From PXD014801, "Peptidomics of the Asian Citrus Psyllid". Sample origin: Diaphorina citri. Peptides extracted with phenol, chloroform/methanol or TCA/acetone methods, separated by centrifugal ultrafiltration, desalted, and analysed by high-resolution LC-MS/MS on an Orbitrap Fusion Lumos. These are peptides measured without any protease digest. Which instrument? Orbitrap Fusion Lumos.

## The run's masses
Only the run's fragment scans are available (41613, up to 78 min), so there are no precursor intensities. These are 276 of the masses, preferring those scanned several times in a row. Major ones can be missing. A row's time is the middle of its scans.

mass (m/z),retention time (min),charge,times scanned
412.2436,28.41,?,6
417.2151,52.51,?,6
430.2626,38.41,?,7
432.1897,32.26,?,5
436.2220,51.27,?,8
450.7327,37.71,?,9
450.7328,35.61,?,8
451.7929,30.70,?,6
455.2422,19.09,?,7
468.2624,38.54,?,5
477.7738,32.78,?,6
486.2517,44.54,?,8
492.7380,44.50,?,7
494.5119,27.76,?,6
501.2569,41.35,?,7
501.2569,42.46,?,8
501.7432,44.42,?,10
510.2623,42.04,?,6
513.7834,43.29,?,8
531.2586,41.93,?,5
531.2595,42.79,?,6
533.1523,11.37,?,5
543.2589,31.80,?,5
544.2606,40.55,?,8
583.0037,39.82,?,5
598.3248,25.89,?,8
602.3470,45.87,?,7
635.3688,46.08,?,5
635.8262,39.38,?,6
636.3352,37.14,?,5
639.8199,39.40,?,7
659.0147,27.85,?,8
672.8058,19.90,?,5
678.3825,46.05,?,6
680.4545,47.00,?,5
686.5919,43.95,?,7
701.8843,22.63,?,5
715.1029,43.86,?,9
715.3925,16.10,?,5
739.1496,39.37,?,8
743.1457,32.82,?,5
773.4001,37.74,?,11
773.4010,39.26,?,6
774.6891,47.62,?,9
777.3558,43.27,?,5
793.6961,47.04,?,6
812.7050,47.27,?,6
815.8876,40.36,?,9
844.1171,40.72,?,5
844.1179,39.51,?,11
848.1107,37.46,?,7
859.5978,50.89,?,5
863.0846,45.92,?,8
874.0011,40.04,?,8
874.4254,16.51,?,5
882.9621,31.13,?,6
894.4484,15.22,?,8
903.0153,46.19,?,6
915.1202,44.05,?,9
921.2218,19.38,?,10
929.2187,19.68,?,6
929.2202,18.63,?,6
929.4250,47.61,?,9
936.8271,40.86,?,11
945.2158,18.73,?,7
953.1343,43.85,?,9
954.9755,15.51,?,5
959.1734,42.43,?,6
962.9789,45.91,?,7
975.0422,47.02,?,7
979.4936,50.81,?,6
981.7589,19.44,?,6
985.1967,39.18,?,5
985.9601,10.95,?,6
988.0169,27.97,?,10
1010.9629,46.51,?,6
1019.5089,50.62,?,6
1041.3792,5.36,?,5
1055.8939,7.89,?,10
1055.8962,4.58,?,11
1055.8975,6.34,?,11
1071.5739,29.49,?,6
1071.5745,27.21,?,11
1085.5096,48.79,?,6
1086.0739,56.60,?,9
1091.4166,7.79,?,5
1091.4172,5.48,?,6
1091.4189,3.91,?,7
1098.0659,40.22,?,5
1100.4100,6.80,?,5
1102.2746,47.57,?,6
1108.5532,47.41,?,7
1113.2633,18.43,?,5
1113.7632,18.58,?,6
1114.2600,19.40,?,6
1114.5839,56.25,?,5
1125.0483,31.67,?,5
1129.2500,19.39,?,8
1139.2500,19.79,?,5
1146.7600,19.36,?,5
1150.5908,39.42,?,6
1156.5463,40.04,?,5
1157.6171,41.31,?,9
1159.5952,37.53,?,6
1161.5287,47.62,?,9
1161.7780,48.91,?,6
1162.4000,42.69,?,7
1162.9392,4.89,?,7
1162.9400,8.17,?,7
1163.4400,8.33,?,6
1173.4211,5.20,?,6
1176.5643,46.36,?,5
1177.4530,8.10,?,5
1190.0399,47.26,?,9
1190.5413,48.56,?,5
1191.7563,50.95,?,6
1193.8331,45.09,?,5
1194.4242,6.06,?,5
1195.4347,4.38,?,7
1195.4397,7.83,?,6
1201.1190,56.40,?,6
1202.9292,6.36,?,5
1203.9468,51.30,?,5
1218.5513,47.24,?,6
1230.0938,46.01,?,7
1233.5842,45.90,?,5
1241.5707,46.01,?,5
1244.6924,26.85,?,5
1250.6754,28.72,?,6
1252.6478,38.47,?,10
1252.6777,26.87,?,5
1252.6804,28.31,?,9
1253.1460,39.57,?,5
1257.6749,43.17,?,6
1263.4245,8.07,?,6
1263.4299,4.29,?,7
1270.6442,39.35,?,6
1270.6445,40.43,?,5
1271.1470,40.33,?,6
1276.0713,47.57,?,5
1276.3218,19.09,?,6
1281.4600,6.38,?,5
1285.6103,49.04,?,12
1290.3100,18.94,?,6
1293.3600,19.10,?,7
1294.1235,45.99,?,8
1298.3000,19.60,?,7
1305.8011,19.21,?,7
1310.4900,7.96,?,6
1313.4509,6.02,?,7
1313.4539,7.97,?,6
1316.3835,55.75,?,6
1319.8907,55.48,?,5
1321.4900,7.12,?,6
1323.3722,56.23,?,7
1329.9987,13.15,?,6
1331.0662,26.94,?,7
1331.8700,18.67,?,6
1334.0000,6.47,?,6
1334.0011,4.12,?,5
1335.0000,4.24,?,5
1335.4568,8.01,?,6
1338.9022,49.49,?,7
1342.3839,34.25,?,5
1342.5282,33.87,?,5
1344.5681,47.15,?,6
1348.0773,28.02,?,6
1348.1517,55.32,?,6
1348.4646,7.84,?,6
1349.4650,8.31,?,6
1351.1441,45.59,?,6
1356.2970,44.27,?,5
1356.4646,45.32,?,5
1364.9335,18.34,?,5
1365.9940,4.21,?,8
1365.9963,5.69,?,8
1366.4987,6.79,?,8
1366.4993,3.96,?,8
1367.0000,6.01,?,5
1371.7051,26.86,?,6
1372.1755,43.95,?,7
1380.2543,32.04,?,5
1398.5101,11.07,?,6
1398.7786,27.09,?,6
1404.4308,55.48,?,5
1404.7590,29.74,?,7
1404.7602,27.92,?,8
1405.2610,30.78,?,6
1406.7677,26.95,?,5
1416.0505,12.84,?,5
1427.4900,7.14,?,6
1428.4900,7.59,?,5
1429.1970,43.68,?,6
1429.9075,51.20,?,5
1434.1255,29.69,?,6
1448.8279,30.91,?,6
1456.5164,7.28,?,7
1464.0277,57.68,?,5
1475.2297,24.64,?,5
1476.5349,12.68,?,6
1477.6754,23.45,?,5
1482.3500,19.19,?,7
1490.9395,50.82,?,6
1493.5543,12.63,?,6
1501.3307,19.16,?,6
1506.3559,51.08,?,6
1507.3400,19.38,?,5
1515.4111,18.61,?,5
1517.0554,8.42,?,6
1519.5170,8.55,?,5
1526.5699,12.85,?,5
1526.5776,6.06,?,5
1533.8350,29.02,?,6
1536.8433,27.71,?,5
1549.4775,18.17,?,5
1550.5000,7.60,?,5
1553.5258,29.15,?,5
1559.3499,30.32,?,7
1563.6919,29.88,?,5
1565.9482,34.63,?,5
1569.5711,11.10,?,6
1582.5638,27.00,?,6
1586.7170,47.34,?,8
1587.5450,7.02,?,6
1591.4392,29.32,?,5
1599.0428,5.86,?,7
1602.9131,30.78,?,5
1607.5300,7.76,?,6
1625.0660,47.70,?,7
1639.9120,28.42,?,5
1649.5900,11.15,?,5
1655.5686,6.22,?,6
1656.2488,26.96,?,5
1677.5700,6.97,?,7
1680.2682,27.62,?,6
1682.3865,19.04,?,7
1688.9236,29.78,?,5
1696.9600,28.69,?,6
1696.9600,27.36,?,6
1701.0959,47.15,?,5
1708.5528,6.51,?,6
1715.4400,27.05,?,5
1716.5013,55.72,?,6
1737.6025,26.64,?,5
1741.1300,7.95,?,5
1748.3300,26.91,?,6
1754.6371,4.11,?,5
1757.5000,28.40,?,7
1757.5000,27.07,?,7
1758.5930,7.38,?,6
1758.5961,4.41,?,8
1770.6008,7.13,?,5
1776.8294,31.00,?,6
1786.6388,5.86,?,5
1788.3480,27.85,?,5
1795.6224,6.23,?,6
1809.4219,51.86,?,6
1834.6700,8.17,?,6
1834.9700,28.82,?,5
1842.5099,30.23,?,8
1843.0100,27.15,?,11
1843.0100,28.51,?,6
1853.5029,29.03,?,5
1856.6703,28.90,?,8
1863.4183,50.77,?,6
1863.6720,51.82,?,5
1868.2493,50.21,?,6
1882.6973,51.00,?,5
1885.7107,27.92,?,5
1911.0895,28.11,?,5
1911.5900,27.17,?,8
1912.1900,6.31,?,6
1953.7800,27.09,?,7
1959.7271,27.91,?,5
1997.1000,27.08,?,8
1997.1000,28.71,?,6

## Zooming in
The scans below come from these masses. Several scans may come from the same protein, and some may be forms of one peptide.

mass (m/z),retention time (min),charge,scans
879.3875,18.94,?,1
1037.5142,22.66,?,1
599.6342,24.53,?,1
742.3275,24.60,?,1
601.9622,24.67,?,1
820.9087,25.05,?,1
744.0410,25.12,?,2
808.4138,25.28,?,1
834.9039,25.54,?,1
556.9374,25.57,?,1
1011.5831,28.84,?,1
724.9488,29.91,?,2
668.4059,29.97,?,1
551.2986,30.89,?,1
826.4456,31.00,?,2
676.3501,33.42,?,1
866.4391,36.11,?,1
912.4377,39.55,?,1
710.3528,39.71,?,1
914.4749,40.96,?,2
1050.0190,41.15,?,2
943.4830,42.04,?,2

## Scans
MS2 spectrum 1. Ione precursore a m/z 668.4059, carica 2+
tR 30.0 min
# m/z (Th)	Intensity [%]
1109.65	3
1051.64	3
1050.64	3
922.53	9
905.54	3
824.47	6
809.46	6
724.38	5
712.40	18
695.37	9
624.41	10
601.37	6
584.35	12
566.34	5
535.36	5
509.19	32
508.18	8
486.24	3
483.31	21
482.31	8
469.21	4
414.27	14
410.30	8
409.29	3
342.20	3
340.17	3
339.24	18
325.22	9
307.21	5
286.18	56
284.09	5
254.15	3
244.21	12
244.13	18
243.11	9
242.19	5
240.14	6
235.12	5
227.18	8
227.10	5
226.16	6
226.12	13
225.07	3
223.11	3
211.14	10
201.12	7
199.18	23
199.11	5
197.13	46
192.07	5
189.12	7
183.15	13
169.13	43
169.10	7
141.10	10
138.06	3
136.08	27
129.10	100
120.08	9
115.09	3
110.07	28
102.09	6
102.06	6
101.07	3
What it could be:
  LLDKNQPIKPVA [99%]
Peak identities:
189.12	y2
286.18	y3
414.27	y4
624.41	y6
1109.65	y10
227.18	b2
342.20	b3
584.35	b5
712.40	b6
809.46	b7
922.53	b8
1050.64	b9
566.34	b5-H2O
695.37	b6-NH3
199.18	a2
325.22	internal KPV
339.24	internal PIK
340.17	internal NQP
535.36	internal PIKPV
101.07	Imm-Q
1051.64	b9 isotope

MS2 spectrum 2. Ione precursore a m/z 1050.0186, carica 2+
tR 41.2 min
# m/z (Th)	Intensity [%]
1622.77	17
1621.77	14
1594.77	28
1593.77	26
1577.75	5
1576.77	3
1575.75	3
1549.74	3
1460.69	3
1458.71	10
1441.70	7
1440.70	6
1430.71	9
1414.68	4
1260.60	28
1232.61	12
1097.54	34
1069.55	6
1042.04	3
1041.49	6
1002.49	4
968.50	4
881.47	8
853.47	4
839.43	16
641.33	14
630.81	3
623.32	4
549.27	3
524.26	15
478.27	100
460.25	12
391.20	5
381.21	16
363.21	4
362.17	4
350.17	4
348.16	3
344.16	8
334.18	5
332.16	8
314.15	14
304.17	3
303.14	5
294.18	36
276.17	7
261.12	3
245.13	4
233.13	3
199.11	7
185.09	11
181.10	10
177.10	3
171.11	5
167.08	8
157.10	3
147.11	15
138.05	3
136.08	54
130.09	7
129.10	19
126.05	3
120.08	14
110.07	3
What it could be:
  GFYRPFISEYPTYPSFK [99%]
Peak identities:
147.11	y1
294.18	y2
381.21	y3
478.27	y4
641.33	y5
839.43	y7
1002.49	y8
524.26	b4
881.47	b7
968.50	b8
1097.54	b9
549.27	b9^2
1260.60	b10
630.81	b10^2
1458.71	b12
1621.77	b13
129.10	y1-H2O
130.09	y1-NH3
276.17	y2-H2O
460.25	y4-H2O
623.32	y5-H2O
1440.70	b12-H2O
177.10	a2
853.47	a7
1069.55	a9
1232.61	a10
1430.71	a12
1593.77	a13
157.10	internal PS-CO
167.08	internal PS-H2O
171.11	internal PT-CO
181.10	internal PT-H2O
185.09	internal PS
199.11	internal PT
233.13	internal YP-CO
245.13	internal PF
261.12	internal YP
314.15	internal PSF-H2O
332.16	internal PSF
344.16	internal YPT-H2O
348.16	internal YPS
362.17	internal YPT
120.08	Imm-F
136.08	Imm-Y
1441.70	b12-H2O isotope
1594.77	a13 isotope
1622.77	b13 isotope

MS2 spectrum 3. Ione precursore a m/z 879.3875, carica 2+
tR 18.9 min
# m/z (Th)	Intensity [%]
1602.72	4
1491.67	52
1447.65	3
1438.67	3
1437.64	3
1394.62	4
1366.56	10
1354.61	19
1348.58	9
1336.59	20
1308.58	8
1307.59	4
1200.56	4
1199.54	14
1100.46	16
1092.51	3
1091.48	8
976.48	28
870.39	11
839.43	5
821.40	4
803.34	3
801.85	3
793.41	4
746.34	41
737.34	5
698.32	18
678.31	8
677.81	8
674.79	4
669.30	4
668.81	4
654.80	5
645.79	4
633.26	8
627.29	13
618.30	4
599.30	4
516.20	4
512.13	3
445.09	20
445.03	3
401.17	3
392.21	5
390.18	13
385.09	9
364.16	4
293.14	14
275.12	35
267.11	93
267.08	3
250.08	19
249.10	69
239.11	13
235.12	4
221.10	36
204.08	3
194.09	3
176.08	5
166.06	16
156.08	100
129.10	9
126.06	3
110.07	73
What it could be:
  EHPSTDDMRAPEVHH [99%]
Peak identities:
156.08	y1
293.14	y2
392.21	y3
618.30	y5
976.48	y8
1307.59	y11
1394.62	y12
1491.67	y13
746.34	y13^2
267.11	b2
364.16	b3
1366.56	b12
1602.72	b14
801.85	b14^2
275.12	y2-H2O
645.79	y11-NH3^2
737.34	y13-H2O^2
249.10	b2-H2O
1348.58	b12-H2O
674.79	b12-H2O^2
1447.65	b13-H2O
239.11	a2
870.39	prec-H2O^2
235.12	internal HP
401.17	internal PSTD
516.20	internal PSTDD
110.07	Imm-H

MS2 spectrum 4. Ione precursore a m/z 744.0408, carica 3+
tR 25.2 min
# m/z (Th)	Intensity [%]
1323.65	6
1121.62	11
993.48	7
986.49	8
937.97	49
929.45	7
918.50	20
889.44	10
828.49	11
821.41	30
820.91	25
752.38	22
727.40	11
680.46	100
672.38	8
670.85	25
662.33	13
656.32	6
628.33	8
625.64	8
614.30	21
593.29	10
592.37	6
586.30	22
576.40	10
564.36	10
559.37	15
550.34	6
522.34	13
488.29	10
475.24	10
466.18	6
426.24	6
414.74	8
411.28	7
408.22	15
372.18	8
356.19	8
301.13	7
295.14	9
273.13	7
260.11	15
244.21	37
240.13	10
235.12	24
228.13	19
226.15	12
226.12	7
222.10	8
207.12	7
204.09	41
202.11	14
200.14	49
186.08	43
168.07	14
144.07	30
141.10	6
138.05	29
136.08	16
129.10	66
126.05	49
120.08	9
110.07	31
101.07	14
What it could be:
  NIQPHHYPHYDRPFPRVG [90%]
Peak identities:
672.38	y6
828.49	y7
414.74	y7^2
670.85	y11^2
752.38	y12^2
820.91	y13^2
889.44	y14^2
937.97	y15^2
625.64	y15^3
228.13	b2
356.19	b3
1323.65	y11-NH3
662.33	y11-NH3^2
929.45	y15-NH3^2
993.48	y16-NH3^2
200.14	a2
372.18	internal PHH
101.07	Imm-Q
110.07	Imm-H
120.08	Imm-F
136.08	Imm-Y
821.41	y13^2 isotope

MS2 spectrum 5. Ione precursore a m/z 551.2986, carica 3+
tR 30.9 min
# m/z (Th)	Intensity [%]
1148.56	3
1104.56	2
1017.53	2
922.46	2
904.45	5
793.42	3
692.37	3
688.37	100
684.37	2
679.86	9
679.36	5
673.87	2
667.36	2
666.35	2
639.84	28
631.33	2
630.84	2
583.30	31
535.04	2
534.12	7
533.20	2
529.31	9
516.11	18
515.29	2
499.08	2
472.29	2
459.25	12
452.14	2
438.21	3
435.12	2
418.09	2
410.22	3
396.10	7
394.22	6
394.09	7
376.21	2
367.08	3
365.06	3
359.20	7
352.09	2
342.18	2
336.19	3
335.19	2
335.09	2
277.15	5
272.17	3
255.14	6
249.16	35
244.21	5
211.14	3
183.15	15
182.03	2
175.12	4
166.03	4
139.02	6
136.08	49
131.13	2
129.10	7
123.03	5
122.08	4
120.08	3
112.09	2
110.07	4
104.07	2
What it could be:
  YLPISRETYGISPR [99%]
Peak identities:
175.12	y1
272.17	y2
359.20	y3
472.29	y4
529.31	y5
692.37	y6
793.42	y7
922.46	y8
583.30	y10^2
639.84	y11^2
688.37	y12^2
459.25	y12^3
277.15	b2
255.14	y2-NH3
342.18	y3-NH3
904.45	y8-H2O
1148.56	y10-NH3
630.84	y11-H2O^2
631.33	y11-NH3^2
679.36	y12-H2O^2
679.86	y12-NH3^2
249.16	a2
183.15	internal LP-CO
211.14	internal LP
112.09	Imm-R-NH3
136.08	Imm-Y

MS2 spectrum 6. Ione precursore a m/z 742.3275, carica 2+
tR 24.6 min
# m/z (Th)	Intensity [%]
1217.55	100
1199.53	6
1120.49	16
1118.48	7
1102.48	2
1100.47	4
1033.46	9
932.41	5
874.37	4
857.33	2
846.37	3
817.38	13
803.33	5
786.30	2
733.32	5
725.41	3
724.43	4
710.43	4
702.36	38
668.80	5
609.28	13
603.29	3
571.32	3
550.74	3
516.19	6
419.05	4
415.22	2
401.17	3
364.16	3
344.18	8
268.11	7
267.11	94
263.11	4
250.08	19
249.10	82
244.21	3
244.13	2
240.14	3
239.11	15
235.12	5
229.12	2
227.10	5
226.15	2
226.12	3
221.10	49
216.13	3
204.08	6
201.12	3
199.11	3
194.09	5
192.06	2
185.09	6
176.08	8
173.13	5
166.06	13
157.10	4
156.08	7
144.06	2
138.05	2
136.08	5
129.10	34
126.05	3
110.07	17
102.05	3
Relative to scan 3, this peptide measures about 274.12 Da lighter. The peaks in common include that scan's b2 and b3. Moved by the same mass: that scan's y5 to 344.18 (y3 here), y8 to 702.36 (y6 here), y11 to 1033.46 (y9 here), y12 to 1120.49 (y10 here), y13 to 1217.55 (y11 here).
What it could be:
  EHPSTDDMRAPEV [99%]
Peak identities:
344.18	y3
571.32	y5
702.36	y6
817.38	y7
932.41	y8
1033.46	y9
1120.49	y10
1217.55	y11
609.28	y11^2
267.11	b2
364.16	b3
229.12	y2-H2O
1102.48	y10-H2O
1199.53	y11-H2O
668.80	y12-H2O^2
249.10	b2-H2O
102.05	a1
239.11	a2
733.32	prec-H2O^2
157.10	internal PS-CO
185.09	internal PS
199.11	internal PE-CO
227.10	internal PE
235.12	internal HP
401.17	internal PSTD
516.19	internal PSTDD
110.07	Imm-H

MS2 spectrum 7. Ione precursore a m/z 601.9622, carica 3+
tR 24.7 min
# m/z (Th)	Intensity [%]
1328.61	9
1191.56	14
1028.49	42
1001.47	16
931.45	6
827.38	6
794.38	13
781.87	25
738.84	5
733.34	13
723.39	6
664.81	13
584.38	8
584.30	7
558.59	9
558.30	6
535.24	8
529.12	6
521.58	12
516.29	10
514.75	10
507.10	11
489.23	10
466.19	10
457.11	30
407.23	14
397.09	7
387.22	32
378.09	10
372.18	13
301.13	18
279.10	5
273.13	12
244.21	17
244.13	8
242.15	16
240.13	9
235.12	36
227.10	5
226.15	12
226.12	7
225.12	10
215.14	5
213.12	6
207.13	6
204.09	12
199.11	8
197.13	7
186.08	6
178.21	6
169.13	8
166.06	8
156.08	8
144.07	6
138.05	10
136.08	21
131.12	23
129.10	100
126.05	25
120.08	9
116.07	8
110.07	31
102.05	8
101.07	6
What it could be:
  IQPHHYPHYDRPFP [99%]
Peak identities:
116.07	y1
516.29	y4
794.38	y6
931.45	y7
1028.49	y8
514.75	y8^2
1191.56	y9
1328.61	y10
664.81	y10^2
733.34	y11^2
489.23	y11^3
781.87	y12^2
521.58	y12^3
242.15	b2
225.12	b2-NH3
372.18	internal PHH
101.07	Imm-Q
110.07	Imm-H
120.08	Imm-F
136.08	Imm-Y

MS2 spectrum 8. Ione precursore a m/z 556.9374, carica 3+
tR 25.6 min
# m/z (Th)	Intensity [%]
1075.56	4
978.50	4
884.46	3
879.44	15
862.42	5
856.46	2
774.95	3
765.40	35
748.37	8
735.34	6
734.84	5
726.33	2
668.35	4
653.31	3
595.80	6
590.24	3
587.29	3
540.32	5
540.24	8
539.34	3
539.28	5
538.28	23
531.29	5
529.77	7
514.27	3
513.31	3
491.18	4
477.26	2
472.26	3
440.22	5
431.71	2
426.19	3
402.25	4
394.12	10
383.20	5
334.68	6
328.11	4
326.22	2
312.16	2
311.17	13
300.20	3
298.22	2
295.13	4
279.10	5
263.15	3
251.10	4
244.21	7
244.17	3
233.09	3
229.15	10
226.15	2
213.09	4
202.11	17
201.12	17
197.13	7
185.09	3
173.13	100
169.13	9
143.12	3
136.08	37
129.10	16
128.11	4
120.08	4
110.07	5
What it could be:
  SIYDDPVNPHERIN [99%]
Peak identities:
402.25	y3
531.29	y4
668.35	y5
334.68	y5^2
765.40	y6
383.20	y6^2
879.44	y7
440.22	y7^2
978.50	y8
1075.56	y9
538.28	y9^2
595.80	y10^2
653.31	y11^2
734.84	y12^2
201.12	b2
748.37	y6-NH3
862.42	y7-NH3
431.71	y7-NH3^2
529.77	y9-NH3^2
587.29	y10-NH3^2
726.33	y12-NH3^2
173.13	a2
169.13	internal PV-CO
185.09	internal DP-CO
197.13	internal PV
213.09	internal DP
251.10	internal YD-CO
279.10	internal YD
311.17	internal PVN
312.16	internal DPV
328.11	internal DDP
394.12	internal YDD
491.18	internal YDDP
110.07	Imm-H
136.08	Imm-Y
735.34	y12^2 isotope

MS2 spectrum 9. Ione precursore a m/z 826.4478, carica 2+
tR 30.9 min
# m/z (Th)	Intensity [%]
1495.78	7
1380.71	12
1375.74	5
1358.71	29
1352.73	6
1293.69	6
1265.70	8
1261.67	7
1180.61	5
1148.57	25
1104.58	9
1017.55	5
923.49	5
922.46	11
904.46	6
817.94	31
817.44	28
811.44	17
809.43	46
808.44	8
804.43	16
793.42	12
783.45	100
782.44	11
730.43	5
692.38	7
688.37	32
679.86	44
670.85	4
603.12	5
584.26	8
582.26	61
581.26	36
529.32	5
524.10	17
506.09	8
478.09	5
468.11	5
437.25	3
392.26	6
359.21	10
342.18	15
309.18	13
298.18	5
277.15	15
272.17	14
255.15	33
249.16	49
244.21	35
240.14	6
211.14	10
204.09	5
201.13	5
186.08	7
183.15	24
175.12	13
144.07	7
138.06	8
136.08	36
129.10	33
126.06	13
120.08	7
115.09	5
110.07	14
The same neutral mass as scan 5, at another charge and at about the same time. Shared peaks include that scan's y1, y2, y3, y5, y6, y7, y8 and y12^2.
What it could be:
  YLPISRETYGISPR [99%]
Peak identities:
175.12	y1
272.17	y2
359.21	y3
529.32	y5
692.38	y6
793.42	y7
922.46	y8
1375.74	y12
688.37	y12^2
277.15	b2
730.43	b6
1180.61	b10
1293.69	b11
1380.71	b12
255.15	y2-NH3
342.18	y3-NH3
904.46	y8-H2O
1148.57	y10-NH3
1261.67	y11-NH3
1358.71	y12-NH3
679.86	y12-NH3^2
249.16	a2
1265.70	a11
1352.73	a12
817.44	prec-H2O^2
817.94	prec-NH3^2
183.15	internal LP-CO
201.13	internal IS
211.14	internal LP
298.18	internal PIS
136.08	Imm-Y

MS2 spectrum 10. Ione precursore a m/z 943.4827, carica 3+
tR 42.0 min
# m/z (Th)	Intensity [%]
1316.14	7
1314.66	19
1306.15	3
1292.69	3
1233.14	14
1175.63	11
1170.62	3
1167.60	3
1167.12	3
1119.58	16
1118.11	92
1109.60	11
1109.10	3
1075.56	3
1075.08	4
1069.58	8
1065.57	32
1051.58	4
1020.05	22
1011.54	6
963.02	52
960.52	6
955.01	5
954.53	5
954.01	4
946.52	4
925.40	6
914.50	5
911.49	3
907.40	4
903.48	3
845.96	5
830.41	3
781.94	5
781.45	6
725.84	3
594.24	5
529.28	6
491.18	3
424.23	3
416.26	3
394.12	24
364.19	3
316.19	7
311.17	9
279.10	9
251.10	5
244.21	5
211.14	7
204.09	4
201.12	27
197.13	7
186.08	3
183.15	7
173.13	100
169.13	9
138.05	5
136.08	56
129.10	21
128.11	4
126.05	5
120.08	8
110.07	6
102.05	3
Against scan 8, the neutral mass is about 1159.64 Da heavier. The peaks in common include that scan's b2. Shifted by that mass, divided by the ion's charge: that scan's y5^2 to 914.50 (y15^2 here), y6^2 to 963.02 (y16^2 here), y7^2 to 1020.05 (y17^2 here), y9^2 to 1118.11 (y19^2 here), y10^2 to 1175.63 (y20^2 here).
What it could be:
  SIYDDPVNPHERINIPGYRYLPIS [99%]
Peak identities:
316.19	y3
911.49	y7
1065.57	y9
1292.69	y11
781.45	y13^2
845.96	y14^2
914.50	y15^2
963.02	y16^2
1020.05	y17^2
1069.58	y18^2
1118.11	y19^2
1175.63	y20^2
1233.14	y21^2
1314.66	y22^2
201.12	b2
364.19	b3
594.24	b5
954.01	y16-H2O^2
1011.54	y17-NH3^2
1109.10	y19-H2O^2
1109.60	y19-NH3^2
1167.12	y20-NH3^2
1306.15	y22-NH3^2
173.13	a2
169.13	internal PV-CO
183.15	internal IP-CO
197.13	internal PV
211.14	internal IP
251.10	internal YD-CO
279.10	internal YD
311.17	internal PVN
394.12	internal YDD
491.18	internal YDDP
102.05	Imm-E
110.07	Imm-H
136.08	Imm-Y

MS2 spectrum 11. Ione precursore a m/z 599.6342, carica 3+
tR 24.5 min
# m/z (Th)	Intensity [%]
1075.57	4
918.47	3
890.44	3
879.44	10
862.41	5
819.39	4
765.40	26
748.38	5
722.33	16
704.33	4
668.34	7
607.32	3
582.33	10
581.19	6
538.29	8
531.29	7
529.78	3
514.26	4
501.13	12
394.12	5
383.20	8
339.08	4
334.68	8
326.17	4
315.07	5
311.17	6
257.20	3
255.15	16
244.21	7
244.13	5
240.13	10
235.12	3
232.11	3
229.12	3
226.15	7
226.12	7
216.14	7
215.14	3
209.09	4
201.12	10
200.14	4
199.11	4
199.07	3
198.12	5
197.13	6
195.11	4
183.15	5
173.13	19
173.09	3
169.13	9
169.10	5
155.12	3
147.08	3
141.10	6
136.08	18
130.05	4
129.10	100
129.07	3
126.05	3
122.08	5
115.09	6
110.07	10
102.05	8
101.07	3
Relative to scan 8, the neutral mass is about 128.09 Da heavier. Shared peaks include that scan's y4, y5, y5^2, y6, y6^2, y7, y9 and y9^2.
What it could be:
  KSIYDDPVNPHERIN [99%]
Peak identities:
531.29	y4
668.34	y5
334.68	y5^2
765.40	y6
383.20	y6^2
879.44	y7
1075.57	y9
538.29	y9^2
216.14	b2
722.33	b6
819.39	b7
229.12	y2-NH3
514.26	y4-NH3
326.17	y5-NH3^2
748.38	y6-NH3
862.41	y7-NH3
529.78	y9-NH3^2
198.12	b2-H2O
199.11	b2-NH3
704.33	b6-H2O
311.17	internal PVN
394.12	internal YDD
102.05	Imm-E
110.07	Imm-H
136.08	Imm-Y

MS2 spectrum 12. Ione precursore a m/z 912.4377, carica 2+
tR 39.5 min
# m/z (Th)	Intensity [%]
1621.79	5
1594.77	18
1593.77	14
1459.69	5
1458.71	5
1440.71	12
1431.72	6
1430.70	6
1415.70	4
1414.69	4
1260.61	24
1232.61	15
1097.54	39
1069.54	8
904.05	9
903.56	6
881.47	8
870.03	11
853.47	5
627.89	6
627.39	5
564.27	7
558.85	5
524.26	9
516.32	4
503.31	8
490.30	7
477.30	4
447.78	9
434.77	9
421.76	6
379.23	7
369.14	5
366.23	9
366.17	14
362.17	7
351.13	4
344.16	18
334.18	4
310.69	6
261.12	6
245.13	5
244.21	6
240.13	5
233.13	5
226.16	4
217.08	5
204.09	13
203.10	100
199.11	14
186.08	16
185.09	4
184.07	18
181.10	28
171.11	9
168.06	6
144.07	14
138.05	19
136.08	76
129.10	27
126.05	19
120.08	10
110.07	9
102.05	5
Against scan 2, this peptide measures about 275.16 Da lighter. Recurring here: scan 2's b4, b7, b9, b10, b12 and b13. Shifted by that mass: that scan's y4 to 203.10 (y2 here), y5 to 366.17 (y3 here), y7 to 564.27 (y5 here).
What it could be:
  GFYRPFISEYPTYPS [90%]
Peak identities:
203.10	y2
366.17	y3
564.27	y5
524.26	b4
881.47	b7
1097.54	b9
1260.61	b10
1458.71	b12
1621.79	b13
185.09	y2-H2O
1440.71	b12-H2O
853.47	a7
1232.61	a10
1430.70	a12
1593.77	a13
171.11	internal PT-CO
181.10	internal PT-H2O
199.11	internal PT
217.08	internal SE
233.13	internal YP-CO
245.13	internal PF
261.12	internal YP
344.16	internal YPT-H2O
362.17	internal YPT
102.05	Imm-E
120.08	Imm-F
136.08	Imm-Y
1431.72	a12 isotope
1594.77	a13 isotope

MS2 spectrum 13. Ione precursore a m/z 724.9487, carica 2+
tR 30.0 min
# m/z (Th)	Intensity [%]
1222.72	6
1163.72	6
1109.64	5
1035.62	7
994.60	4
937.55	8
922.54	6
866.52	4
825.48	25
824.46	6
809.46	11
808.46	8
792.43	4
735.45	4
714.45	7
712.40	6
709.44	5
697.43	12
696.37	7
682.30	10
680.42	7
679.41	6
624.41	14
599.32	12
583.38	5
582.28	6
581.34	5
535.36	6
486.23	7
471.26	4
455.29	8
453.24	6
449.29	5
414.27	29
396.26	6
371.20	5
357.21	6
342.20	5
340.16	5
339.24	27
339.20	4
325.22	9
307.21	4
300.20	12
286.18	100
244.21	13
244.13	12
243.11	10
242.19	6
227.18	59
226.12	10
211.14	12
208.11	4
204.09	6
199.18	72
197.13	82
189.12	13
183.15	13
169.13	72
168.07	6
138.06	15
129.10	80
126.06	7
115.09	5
Compared with scan 1, the neutral mass is about 113.09 Da heavier. Recurring here: that scan's b2, y2, y3, y4, y6 and y10. Moved by the same mass: that scan's b3 to 455.29 (b4 here), b5 to 697.43 (b6 here), b6 to 825.48 (b7 here), b7 to 922.54 (b8 here), b8 to 1035.62 (b9 here).
What it could be:
  ILLDKNQPIKPVA [99%]
Peak identities:
189.12	y2
286.18	y3
414.27	y4
624.41	y6
866.52	y8
994.60	y9
1109.64	y10
1222.72	y11
227.18	b2
455.29	b4
583.38	b5
697.43	b6
825.48	b7
922.54	b8
1035.62	b9
1163.72	b10
680.42	b12^2
396.26	y4-H2O
735.45	y7-NH3
679.41	b6-H2O
808.46	b7-NH3
199.18	a2
169.13	internal PV-CO
183.15	internal PI-CO
197.13	internal PV
211.14	internal PI
226.12	internal QP
242.19	internal IK
243.11	internal NQ
244.13	internal DK
325.22	internal KPV
339.20	internal QPI
339.24	internal PIK
340.16	internal NQP
342.20	internal LLD
357.21	internal LDK
371.20	internal KNQ
453.24	internal NQPI
471.26	internal LDKN
486.23	internal DKNQ
535.36	internal PIKPV

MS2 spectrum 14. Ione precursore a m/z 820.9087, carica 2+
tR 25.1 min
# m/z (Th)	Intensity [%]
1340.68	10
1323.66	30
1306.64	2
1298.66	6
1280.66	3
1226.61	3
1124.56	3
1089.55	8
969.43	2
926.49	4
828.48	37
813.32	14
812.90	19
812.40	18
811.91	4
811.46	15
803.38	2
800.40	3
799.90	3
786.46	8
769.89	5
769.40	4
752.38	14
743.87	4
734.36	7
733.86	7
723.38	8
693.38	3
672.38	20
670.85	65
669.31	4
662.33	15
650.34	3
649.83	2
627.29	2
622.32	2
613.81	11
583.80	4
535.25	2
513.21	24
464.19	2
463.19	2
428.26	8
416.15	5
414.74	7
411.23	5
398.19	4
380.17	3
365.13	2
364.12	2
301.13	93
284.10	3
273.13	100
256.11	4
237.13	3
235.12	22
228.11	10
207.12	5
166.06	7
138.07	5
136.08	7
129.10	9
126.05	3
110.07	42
Compared with scan 4, this peptide measures about 589.30 Da lighter. Recurring here: scan 4's y6, y7, y7^2, y11^2 and y12^2.
What it could be:
  HYPHYDRPFPRVG [99%]
Peak identities:
428.26	y4
672.38	y6
828.48	y7
414.74	y7^2
622.32	y10^2
1340.68	y11
670.85	y11^2
752.38	y12^2
301.13	b2
398.19	b3
813.32	b6
969.43	b7
733.86	b11^2
411.23	y4-NH3
811.46	y7-NH3
926.49	y8-NH3
1089.55	y9-NH3
1226.61	y10-NH3
613.81	y10-NH3^2
1323.66	y11-NH3
662.33	y11-NH3^2
743.87	y12-NH3^2
380.17	b3-H2O
273.13	a2
811.91	prec-H2O^2
812.40	prec-NH3^2
207.12	internal PH-CO
235.12	internal PH
416.15	internal HYD
513.21	internal PHYD
669.31	internal PHYDR
110.07	Imm-H
136.08	Imm-Y
734.36	b11^2 isotope
812.90	prec-NH3^2 isotope

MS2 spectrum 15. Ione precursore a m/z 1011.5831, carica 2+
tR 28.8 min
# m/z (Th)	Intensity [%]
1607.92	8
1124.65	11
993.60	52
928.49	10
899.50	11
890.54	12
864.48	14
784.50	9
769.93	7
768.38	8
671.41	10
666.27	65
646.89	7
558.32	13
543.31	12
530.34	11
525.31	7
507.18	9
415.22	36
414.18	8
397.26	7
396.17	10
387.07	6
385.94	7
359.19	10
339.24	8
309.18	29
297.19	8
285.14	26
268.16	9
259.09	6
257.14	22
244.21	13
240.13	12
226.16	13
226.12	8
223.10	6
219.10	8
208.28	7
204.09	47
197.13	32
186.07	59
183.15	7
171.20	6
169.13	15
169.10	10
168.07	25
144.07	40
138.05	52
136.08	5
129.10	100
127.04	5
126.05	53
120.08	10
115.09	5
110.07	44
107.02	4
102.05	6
What it could be:
  KGSTAILLDKNQPIKPVAE [90%]
Peak identities:
219.10	y2
415.22	y4
543.31	y5
558.32	b6
671.41	b7
784.50	b8
899.50	b9
1607.92	b15
525.31	y5-H2O
864.48	y8-NH3
169.10	b2-NH3
1124.65	b11-NH3
102.05	Imm-E

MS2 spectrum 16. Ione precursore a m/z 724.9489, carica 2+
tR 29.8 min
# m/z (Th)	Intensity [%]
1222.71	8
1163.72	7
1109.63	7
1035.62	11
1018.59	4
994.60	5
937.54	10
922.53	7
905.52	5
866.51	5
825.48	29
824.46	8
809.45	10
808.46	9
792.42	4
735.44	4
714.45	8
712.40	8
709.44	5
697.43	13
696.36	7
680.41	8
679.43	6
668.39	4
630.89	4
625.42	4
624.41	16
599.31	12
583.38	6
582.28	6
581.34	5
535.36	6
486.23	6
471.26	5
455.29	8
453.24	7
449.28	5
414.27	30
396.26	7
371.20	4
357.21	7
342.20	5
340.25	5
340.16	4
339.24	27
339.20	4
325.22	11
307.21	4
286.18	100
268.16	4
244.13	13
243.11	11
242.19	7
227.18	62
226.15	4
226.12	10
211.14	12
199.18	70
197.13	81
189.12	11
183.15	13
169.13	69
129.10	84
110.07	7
The same precursor as scan 13 and at about the same time. Recurring here: that scan's y2, y3, y4, y6, y8, y9, y10 and y11.
What it could be:
  ILLDKNQPIKPVA [99%]
Peak identities:
189.12	y2
286.18	y3
414.27	y4
624.41	y6
866.51	y8
994.60	y9
1109.63	y10
1222.71	y11
227.18	b2
455.29	b4
583.38	b5
697.43	b6
825.48	b7
922.53	b8
1035.62	b9
1163.72	b10
630.89	b11^2
268.16	y3-H2O
396.26	y4-H2O
735.44	y7-NH3
808.46	b7-NH3
1018.59	b9-NH3
199.18	a2
169.13	internal PV-CO
183.15	internal PI-CO
197.13	internal PV
211.14	internal PI
226.12	internal QP
226.15	internal KP
242.19	internal IK
243.11	internal NQ
244.13	internal DK
325.22	internal KPV
339.20	internal QPI
339.24	internal PIK
342.20	internal LLD
357.21	internal LDK
371.20	internal KNQ
453.24	internal NQPI
471.26	internal LDKN
486.23	internal DKNQ
535.36	internal PIKPV

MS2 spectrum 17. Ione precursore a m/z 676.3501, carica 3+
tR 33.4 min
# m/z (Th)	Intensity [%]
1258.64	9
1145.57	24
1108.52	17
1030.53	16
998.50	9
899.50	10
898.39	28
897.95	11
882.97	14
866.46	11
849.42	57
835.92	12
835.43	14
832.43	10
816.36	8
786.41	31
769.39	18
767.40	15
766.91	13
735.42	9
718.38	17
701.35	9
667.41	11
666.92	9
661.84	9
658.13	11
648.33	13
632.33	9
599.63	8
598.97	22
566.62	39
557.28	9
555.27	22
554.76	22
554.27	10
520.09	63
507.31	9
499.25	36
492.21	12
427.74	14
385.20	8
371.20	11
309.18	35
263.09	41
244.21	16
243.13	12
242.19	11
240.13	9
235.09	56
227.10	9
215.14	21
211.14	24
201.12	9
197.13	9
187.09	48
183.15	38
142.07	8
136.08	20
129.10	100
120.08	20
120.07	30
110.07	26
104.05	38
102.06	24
What it could be:
  MMLKQHLDMIGRNEPIT [90%]
Peak identities:
120.07	y1
786.41	y7
899.50	y8
1030.53	y9
1145.57	y10
1258.64	y11
882.97	y15^2
263.09	b2
632.33	b5
769.39	b6
385.20	b6^2
499.25	b8^2
849.42	b14^2
897.95	b15^2
102.06	y1-H2O
215.14	y2-H2O
235.09	a2
507.31	internal LKQH
104.05	Imm-M
110.07	Imm-H

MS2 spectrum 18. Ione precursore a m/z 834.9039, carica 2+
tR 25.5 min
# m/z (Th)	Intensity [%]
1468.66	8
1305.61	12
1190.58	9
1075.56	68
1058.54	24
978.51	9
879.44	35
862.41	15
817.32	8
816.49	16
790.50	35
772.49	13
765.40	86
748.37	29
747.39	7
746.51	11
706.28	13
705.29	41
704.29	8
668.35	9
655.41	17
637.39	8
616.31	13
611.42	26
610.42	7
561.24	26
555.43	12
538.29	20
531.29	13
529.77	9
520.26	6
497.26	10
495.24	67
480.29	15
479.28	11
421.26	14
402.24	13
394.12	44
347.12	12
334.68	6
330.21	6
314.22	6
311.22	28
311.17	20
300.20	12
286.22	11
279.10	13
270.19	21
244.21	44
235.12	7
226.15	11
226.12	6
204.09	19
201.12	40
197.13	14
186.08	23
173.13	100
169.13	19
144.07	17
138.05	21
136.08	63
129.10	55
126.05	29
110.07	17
Same neutral mass as scan 8, in a different charge state and at about the same time. Shared peaks include scan 8's y3, y4, y5, y6, y7, y8, y9 and y9^2.
What it could be:
  SIYDDPVNPHERIN [99%]
Peak identities:
402.24	y3
531.29	y4
668.35	y5
765.40	y6
879.44	y7
978.51	y8
1075.56	y9
538.29	y9^2
1190.58	y10
1305.61	y11
201.12	b2
747.39	y6-H2O
748.37	y6-NH3
862.41	y7-NH3
1058.54	y9-NH3
529.77	y9-NH3^2
173.13	a2
169.13	internal PV-CO
197.13	internal PV
235.12	internal PH
270.19	internal RI
279.10	internal YD
311.17	internal PVN
394.12	internal YDD
520.26	internal PHER
110.07	Imm-H
136.08	Imm-Y

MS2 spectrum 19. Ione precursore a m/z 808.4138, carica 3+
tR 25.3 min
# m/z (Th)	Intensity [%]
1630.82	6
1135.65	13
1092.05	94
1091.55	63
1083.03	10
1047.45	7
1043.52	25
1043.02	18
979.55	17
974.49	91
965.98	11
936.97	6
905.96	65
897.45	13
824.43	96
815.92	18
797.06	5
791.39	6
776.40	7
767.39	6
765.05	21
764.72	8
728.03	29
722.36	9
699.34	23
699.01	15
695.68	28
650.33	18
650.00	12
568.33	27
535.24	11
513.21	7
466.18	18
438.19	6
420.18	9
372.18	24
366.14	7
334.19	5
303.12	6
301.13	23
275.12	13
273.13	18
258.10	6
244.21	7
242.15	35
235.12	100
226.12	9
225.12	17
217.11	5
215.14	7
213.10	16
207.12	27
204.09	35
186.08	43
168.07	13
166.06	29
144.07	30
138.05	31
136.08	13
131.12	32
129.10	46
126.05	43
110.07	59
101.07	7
Relative to scan 7, the neutral mass is about 619.35 Da heavier. Shared peaks include that scan's b2. Shifted by that mass, divided by the ion's charge: scan 7's y4 to 1135.65 (y10 here), y8^2 to 824.43 (y14^2 here), y10^2 to 974.49 (y16^2 here), y11^2 to 1043.02 (y17^2 here), y11^3 to 695.68 (y17^3 here).
What it could be:
  IQPHHYPHYDRPFPRVGIHG [90%]
Peak identities:
213.10	y2
979.55	y9
1135.65	y10
568.33	y10^2
824.43	y14^2
905.96	y15^2
974.49	y16^2
1043.02	y17^2
695.68	y17^3
1091.55	y18^2
728.03	y18^3
242.15	b2
767.39	y13-NH3^2
1630.82	y14-NH3
815.92	y14-NH3^2
897.45	y15-NH3^2
965.98	y16-NH3^2
1083.03	y18-NH3^2
225.12	b2-NH3
372.18	internal PHH
438.19	internal HHY
513.21	internal PHYD
535.24	internal PHHY
101.07	Imm-Q
110.07	Imm-H
136.08	Imm-Y
1043.52	y17^2 isotope
1092.05	y18^2 isotope

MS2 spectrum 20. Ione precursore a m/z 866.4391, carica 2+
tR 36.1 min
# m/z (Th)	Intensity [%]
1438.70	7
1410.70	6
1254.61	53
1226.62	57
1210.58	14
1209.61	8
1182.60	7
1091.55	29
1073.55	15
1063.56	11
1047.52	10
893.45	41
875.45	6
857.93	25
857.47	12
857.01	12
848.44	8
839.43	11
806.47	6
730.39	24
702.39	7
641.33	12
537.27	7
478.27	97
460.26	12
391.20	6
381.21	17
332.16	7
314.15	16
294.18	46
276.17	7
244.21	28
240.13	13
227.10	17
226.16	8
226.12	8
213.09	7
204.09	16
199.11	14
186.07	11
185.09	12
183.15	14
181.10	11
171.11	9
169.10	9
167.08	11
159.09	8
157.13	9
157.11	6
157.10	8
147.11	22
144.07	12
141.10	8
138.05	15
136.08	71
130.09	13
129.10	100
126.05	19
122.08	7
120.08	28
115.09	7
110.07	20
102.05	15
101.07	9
Compared with scan 2, this peptide measures about 367.16 Da lighter. The peaks in common include that scan's y1, y2, y3, y4, y5 and y7. Moved by the same mass: scan 2's b9 to 730.39 (b6 here), b10 to 893.45 (b7 here), b12 to 1091.55 (b9 here), b13 to 1254.61 (b10 here).
What it could be:
  RPFISEYPTYPSFK [99%]
Peak identities:
147.11	y1
294.18	y2
381.21	y3
478.27	y4
641.33	y5
839.43	y7
730.39	b6
893.45	b7
1091.55	b9
1254.61	b10
1438.70	b12
129.10	y1-H2O
130.09	y1-NH3
276.17	y2-H2O
460.26	y4-H2O
875.45	b7-H2O
1073.55	b9-H2O
537.27	b9-H2O^2
702.39	a6
1063.56	a9
1226.62	a10
1410.70	a12
857.93	prec-NH3^2
157.10	internal PS-CO
167.08	internal PS-H2O
171.11	internal PT-CO
181.10	internal PT-H2O
185.09	internal PS
199.11	internal PT
314.15	internal PSF-H2O
332.16	internal PSF
102.05	Imm-E
120.08	Imm-F
136.08	Imm-Y

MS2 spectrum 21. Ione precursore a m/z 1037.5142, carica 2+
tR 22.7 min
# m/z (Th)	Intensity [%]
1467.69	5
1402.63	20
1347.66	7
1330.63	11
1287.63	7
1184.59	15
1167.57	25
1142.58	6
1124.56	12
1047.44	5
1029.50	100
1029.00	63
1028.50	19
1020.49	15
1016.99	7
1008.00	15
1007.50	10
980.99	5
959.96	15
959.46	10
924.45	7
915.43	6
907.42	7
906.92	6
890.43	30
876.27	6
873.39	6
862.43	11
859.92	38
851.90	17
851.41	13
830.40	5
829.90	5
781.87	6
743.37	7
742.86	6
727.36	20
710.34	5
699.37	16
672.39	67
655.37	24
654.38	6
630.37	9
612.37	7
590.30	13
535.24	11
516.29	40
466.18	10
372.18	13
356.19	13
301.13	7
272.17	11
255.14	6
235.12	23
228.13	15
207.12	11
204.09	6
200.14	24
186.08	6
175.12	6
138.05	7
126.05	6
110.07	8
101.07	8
Compared with scan 4, this peptide measures about 156.09 Da lighter. Shared peaks include that scan's b2 and b3. Shifted by that mass, divided by the ion's charge: that scan's y6 to 516.29 (y4 here), y7 to 672.39 (y5 here), y13^2 to 742.86 (y11^2 here), y15^2 to 859.92 (y13^2 here).
What it could be:
  NIQPHHYPHYDRPFPR [99%]
Peak identities:
175.12	y1
272.17	y2
516.29	y4
672.39	y5
1184.59	y9
1347.66	y10
742.86	y11^2
859.92	y13^2
228.13	b2
356.19	b3
590.30	b5
727.36	b6
890.43	b7
1402.63	b11
255.14	y2-NH3
655.37	y5-NH3
1167.57	y9-NH3
1330.63	y10-NH3
1467.69	y11-NH3
851.41	y13-NH3^2
915.43	y14-NH3^2
710.34	b6-NH3
873.39	b7-NH3
200.14	a2
699.37	a6
862.43	a7
1028.50	prec-H2O^2
1029.00	prec-NH3^2
207.12	internal PH-CO
235.12	internal PH
301.13	internal HY
372.18	internal PHH
535.24	internal PHHY
101.07	Imm-Q
110.07	Imm-H
743.37	y11^2 isotope
851.90	y13-NH3^2 isotope
1029.50	prec-NH3^2 isotope

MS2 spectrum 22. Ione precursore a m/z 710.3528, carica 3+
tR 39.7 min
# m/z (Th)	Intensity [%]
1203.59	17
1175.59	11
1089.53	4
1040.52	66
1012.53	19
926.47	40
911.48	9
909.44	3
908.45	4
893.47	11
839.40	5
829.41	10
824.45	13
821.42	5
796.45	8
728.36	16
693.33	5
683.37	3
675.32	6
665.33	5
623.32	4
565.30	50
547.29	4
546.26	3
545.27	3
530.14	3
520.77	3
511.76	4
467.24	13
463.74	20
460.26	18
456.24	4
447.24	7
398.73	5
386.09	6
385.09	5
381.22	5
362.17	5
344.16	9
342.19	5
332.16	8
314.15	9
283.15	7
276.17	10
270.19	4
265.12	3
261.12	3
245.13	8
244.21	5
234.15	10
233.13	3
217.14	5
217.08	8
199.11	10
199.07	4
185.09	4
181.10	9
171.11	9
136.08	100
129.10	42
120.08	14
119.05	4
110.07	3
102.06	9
What it could be:
  FYRPFISEYPTYPSFKS [99%]
Peak identities:
234.15	y2
381.22	y3
565.30	y5
728.36	y6
829.41	y7
926.47	y8
463.74	y8^2
1089.53	y9
545.27	y9^2
467.24	b3
824.45	b6
911.48	b7
456.24	b7^2
1040.52	b8
520.77	b8^2
1203.59	b9
547.29	y5-H2O
908.45	y8-H2O
909.44	y8-NH3
893.47	b7-H2O
447.24	b7-H2O^2
511.76	b8-H2O^2
796.45	a6
1012.53	a8
1175.59	a9
171.11	internal PT-CO
181.10	internal PT-H2O
185.09	internal PS
199.07	internal SE-H2O
199.11	internal PT
217.08	internal SE
217.14	internal PF-CO
233.13	internal YP-CO
245.13	internal PF
261.12	internal YP
265.12	internal TY
276.17	internal FK
314.15	internal PSF-H2O
332.16	internal PSF
344.16	internal YPT-H2O
362.17	internal YPT
460.26	internal PSFK
546.26	internal PTYPS
693.33	internal PTYPSF
102.06	Imm-E
120.08	Imm-F
136.08	Imm-Y

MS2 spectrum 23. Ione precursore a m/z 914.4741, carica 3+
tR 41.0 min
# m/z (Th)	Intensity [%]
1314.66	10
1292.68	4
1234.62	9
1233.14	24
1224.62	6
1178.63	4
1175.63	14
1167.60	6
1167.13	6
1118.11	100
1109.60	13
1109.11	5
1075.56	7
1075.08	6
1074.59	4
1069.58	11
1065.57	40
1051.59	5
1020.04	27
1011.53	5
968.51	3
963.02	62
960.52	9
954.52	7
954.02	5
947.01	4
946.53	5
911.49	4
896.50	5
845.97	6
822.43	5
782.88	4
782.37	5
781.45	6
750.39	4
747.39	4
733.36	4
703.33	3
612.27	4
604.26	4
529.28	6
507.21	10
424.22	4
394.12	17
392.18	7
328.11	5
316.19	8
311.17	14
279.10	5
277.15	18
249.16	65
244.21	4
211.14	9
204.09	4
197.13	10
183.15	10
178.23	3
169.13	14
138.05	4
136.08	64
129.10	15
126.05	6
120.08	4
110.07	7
Relative to scan 10, this peptide measures about 87.03 Da lighter. Recurring here: scan 10's y14^2, y16^2, y17^2, y18^2, y19^2, y20^2, y21^2 and y22^2. Shifted by that mass: scan 10's b3 to 277.15 (b2 here), b5 to 507.21 (b4 here).
What it could be:
  IYDDPVNPHERINIPGYRYLPIS [99%]
Peak identities:
316.19	y3
911.49	y7
968.51	y8
1065.57	y9
1292.68	y11
781.45	y13^2
845.97	y14^2
963.02	y16^2
1020.04	y17^2
1069.58	y18^2
1118.11	y19^2
1175.63	y20^2
1233.14	y21^2
1314.66	y22^2
277.15	b2
392.18	b3
507.21	b4
604.26	b5
703.33	b6
782.37	b13^2
1075.56	b18^2
954.02	y16-H2O^2
954.52	y16-NH3^2
1011.53	y17-NH3^2
1109.11	y19-H2O^2
1109.60	y19-NH3^2
1167.13	y20-NH3^2
1224.62	y21-NH3^2
249.16	a2
169.13	internal PV-CO
183.15	internal IP-CO
197.13	internal PV
211.14	internal IP
279.10	internal YD
311.17	internal PVN
328.11	internal DDP
394.12	internal YDD
747.39	internal PHERIN
750.39	internal PGYRYL
110.07	Imm-H
136.08	Imm-Y

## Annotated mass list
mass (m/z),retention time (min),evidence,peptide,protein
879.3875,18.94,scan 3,EHPSTDDMRAPEVHH,Uncharacterized protein LOC103524647 isoform X1 (A0A1S3DUM4)
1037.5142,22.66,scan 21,NIQPHHYPHYDRPFPR,Uncharacterized protein LOC103524647 isoform X1 (A0A1S3DUM4)
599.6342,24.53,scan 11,KSIYDDPVNPHERIN,Uncharacterized protein LOC103524647 isoform X1 (A0A1S3DUM4)
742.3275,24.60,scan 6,EHPSTDDMRAPEV,Uncharacterized protein LOC103524647 isoform X1 (A0A1S3DUM4)
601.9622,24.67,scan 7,IQPHHYPHYDRPFP,Uncharacterized protein LOC103524647 isoform X1 (A0A1S3DUM4)
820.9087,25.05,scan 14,HYPHYDRPFPRVG,Uncharacterized protein LOC103524647 isoform X1 (A0A1S3DUM4)
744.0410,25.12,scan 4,NIQPHHYPHYDRPFPRVG,Uncharacterized protein LOC103524647 isoform X1 (A0A1S3DUM4)
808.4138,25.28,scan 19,IQPHHYPHYDRPFPRVGIHG,Uncharacterized protein LOC103524647 isoform X1 (A0A1S3DUM4)
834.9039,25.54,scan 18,SIYDDPVNPHERIN,Uncharacterized protein LOC103524647 isoform X1 (A0A1S3DUM4)
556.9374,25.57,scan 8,SIYDDPVNPHERIN,Uncharacterized protein LOC103524647 isoform X1 (A0A1S3DUM4)
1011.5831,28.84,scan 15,KGSTAILLDKNQPIKPVAE,Uncharacterized protein LOC103524647 isoform X1 (A0A1S3DUM4)
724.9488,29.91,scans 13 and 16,ILLDKNQPIKPVA,Uncharacterized protein LOC103524647 isoform X1 (A0A1S3DUM4)
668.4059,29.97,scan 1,LLDKNQPIKPVA,Uncharacterized protein LOC103524647 isoform X1 (A0A1S3DUM4)
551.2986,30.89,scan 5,YLPISRETYGISPR,Uncharacterized protein LOC103524647 isoform X1 (A0A1S3DUM4)
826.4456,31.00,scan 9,YLPISRETYGISPR,Uncharacterized protein LOC103524647 isoform X1 (A0A1S3DUM4)
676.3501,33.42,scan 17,MMLKQHLDMIGRNEPIT,Uncharacterized protein LOC103524647 isoform X1 (A0A1S3DUM4)
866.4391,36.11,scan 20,RPFISEYPTYPSFK,Uncharacterized protein LOC103524647 isoform X1 (A0A1S3DUM4)
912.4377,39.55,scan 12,GFYRPFISEYPTYPS,Uncharacterized protein LOC103524647 isoform X1 (A0A1S3DUM4)
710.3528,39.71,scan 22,FYRPFISEYPTYPSFKS,Uncharacterized protein LOC103524647 isoform X1 (A0A1S3DUM4)
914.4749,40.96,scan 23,IYDDPVNPHERINIPGYRYLPIS,Uncharacterized protein LOC103524647 isoform X1 (A0A1S3DUM4)
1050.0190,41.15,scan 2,GFYRPFISEYPTYPSFK,Uncharacterized protein LOC103524647 isoform X1 (A0A1S3DUM4)
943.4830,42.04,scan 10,SIYDDPVNPHERINIPGYRYLPIS,Uncharacterized protein LOC103524647 isoform X1 (A0A1S3DUM4)

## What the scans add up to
- Scans 1, 2, 3, 4, 5, 6, 7, 8, 9, 10, 11, 12, 13, 14, 15, 16, 17, 18, 19, 20, 21, 22 and 23: 20 peptides of Uncharacterized protein LOC103524647 isoform X1 (LOC103524647, A0A1S3DUM4). These scans cover residues 1-17, 31-63 and 70-140 of its 241 residues.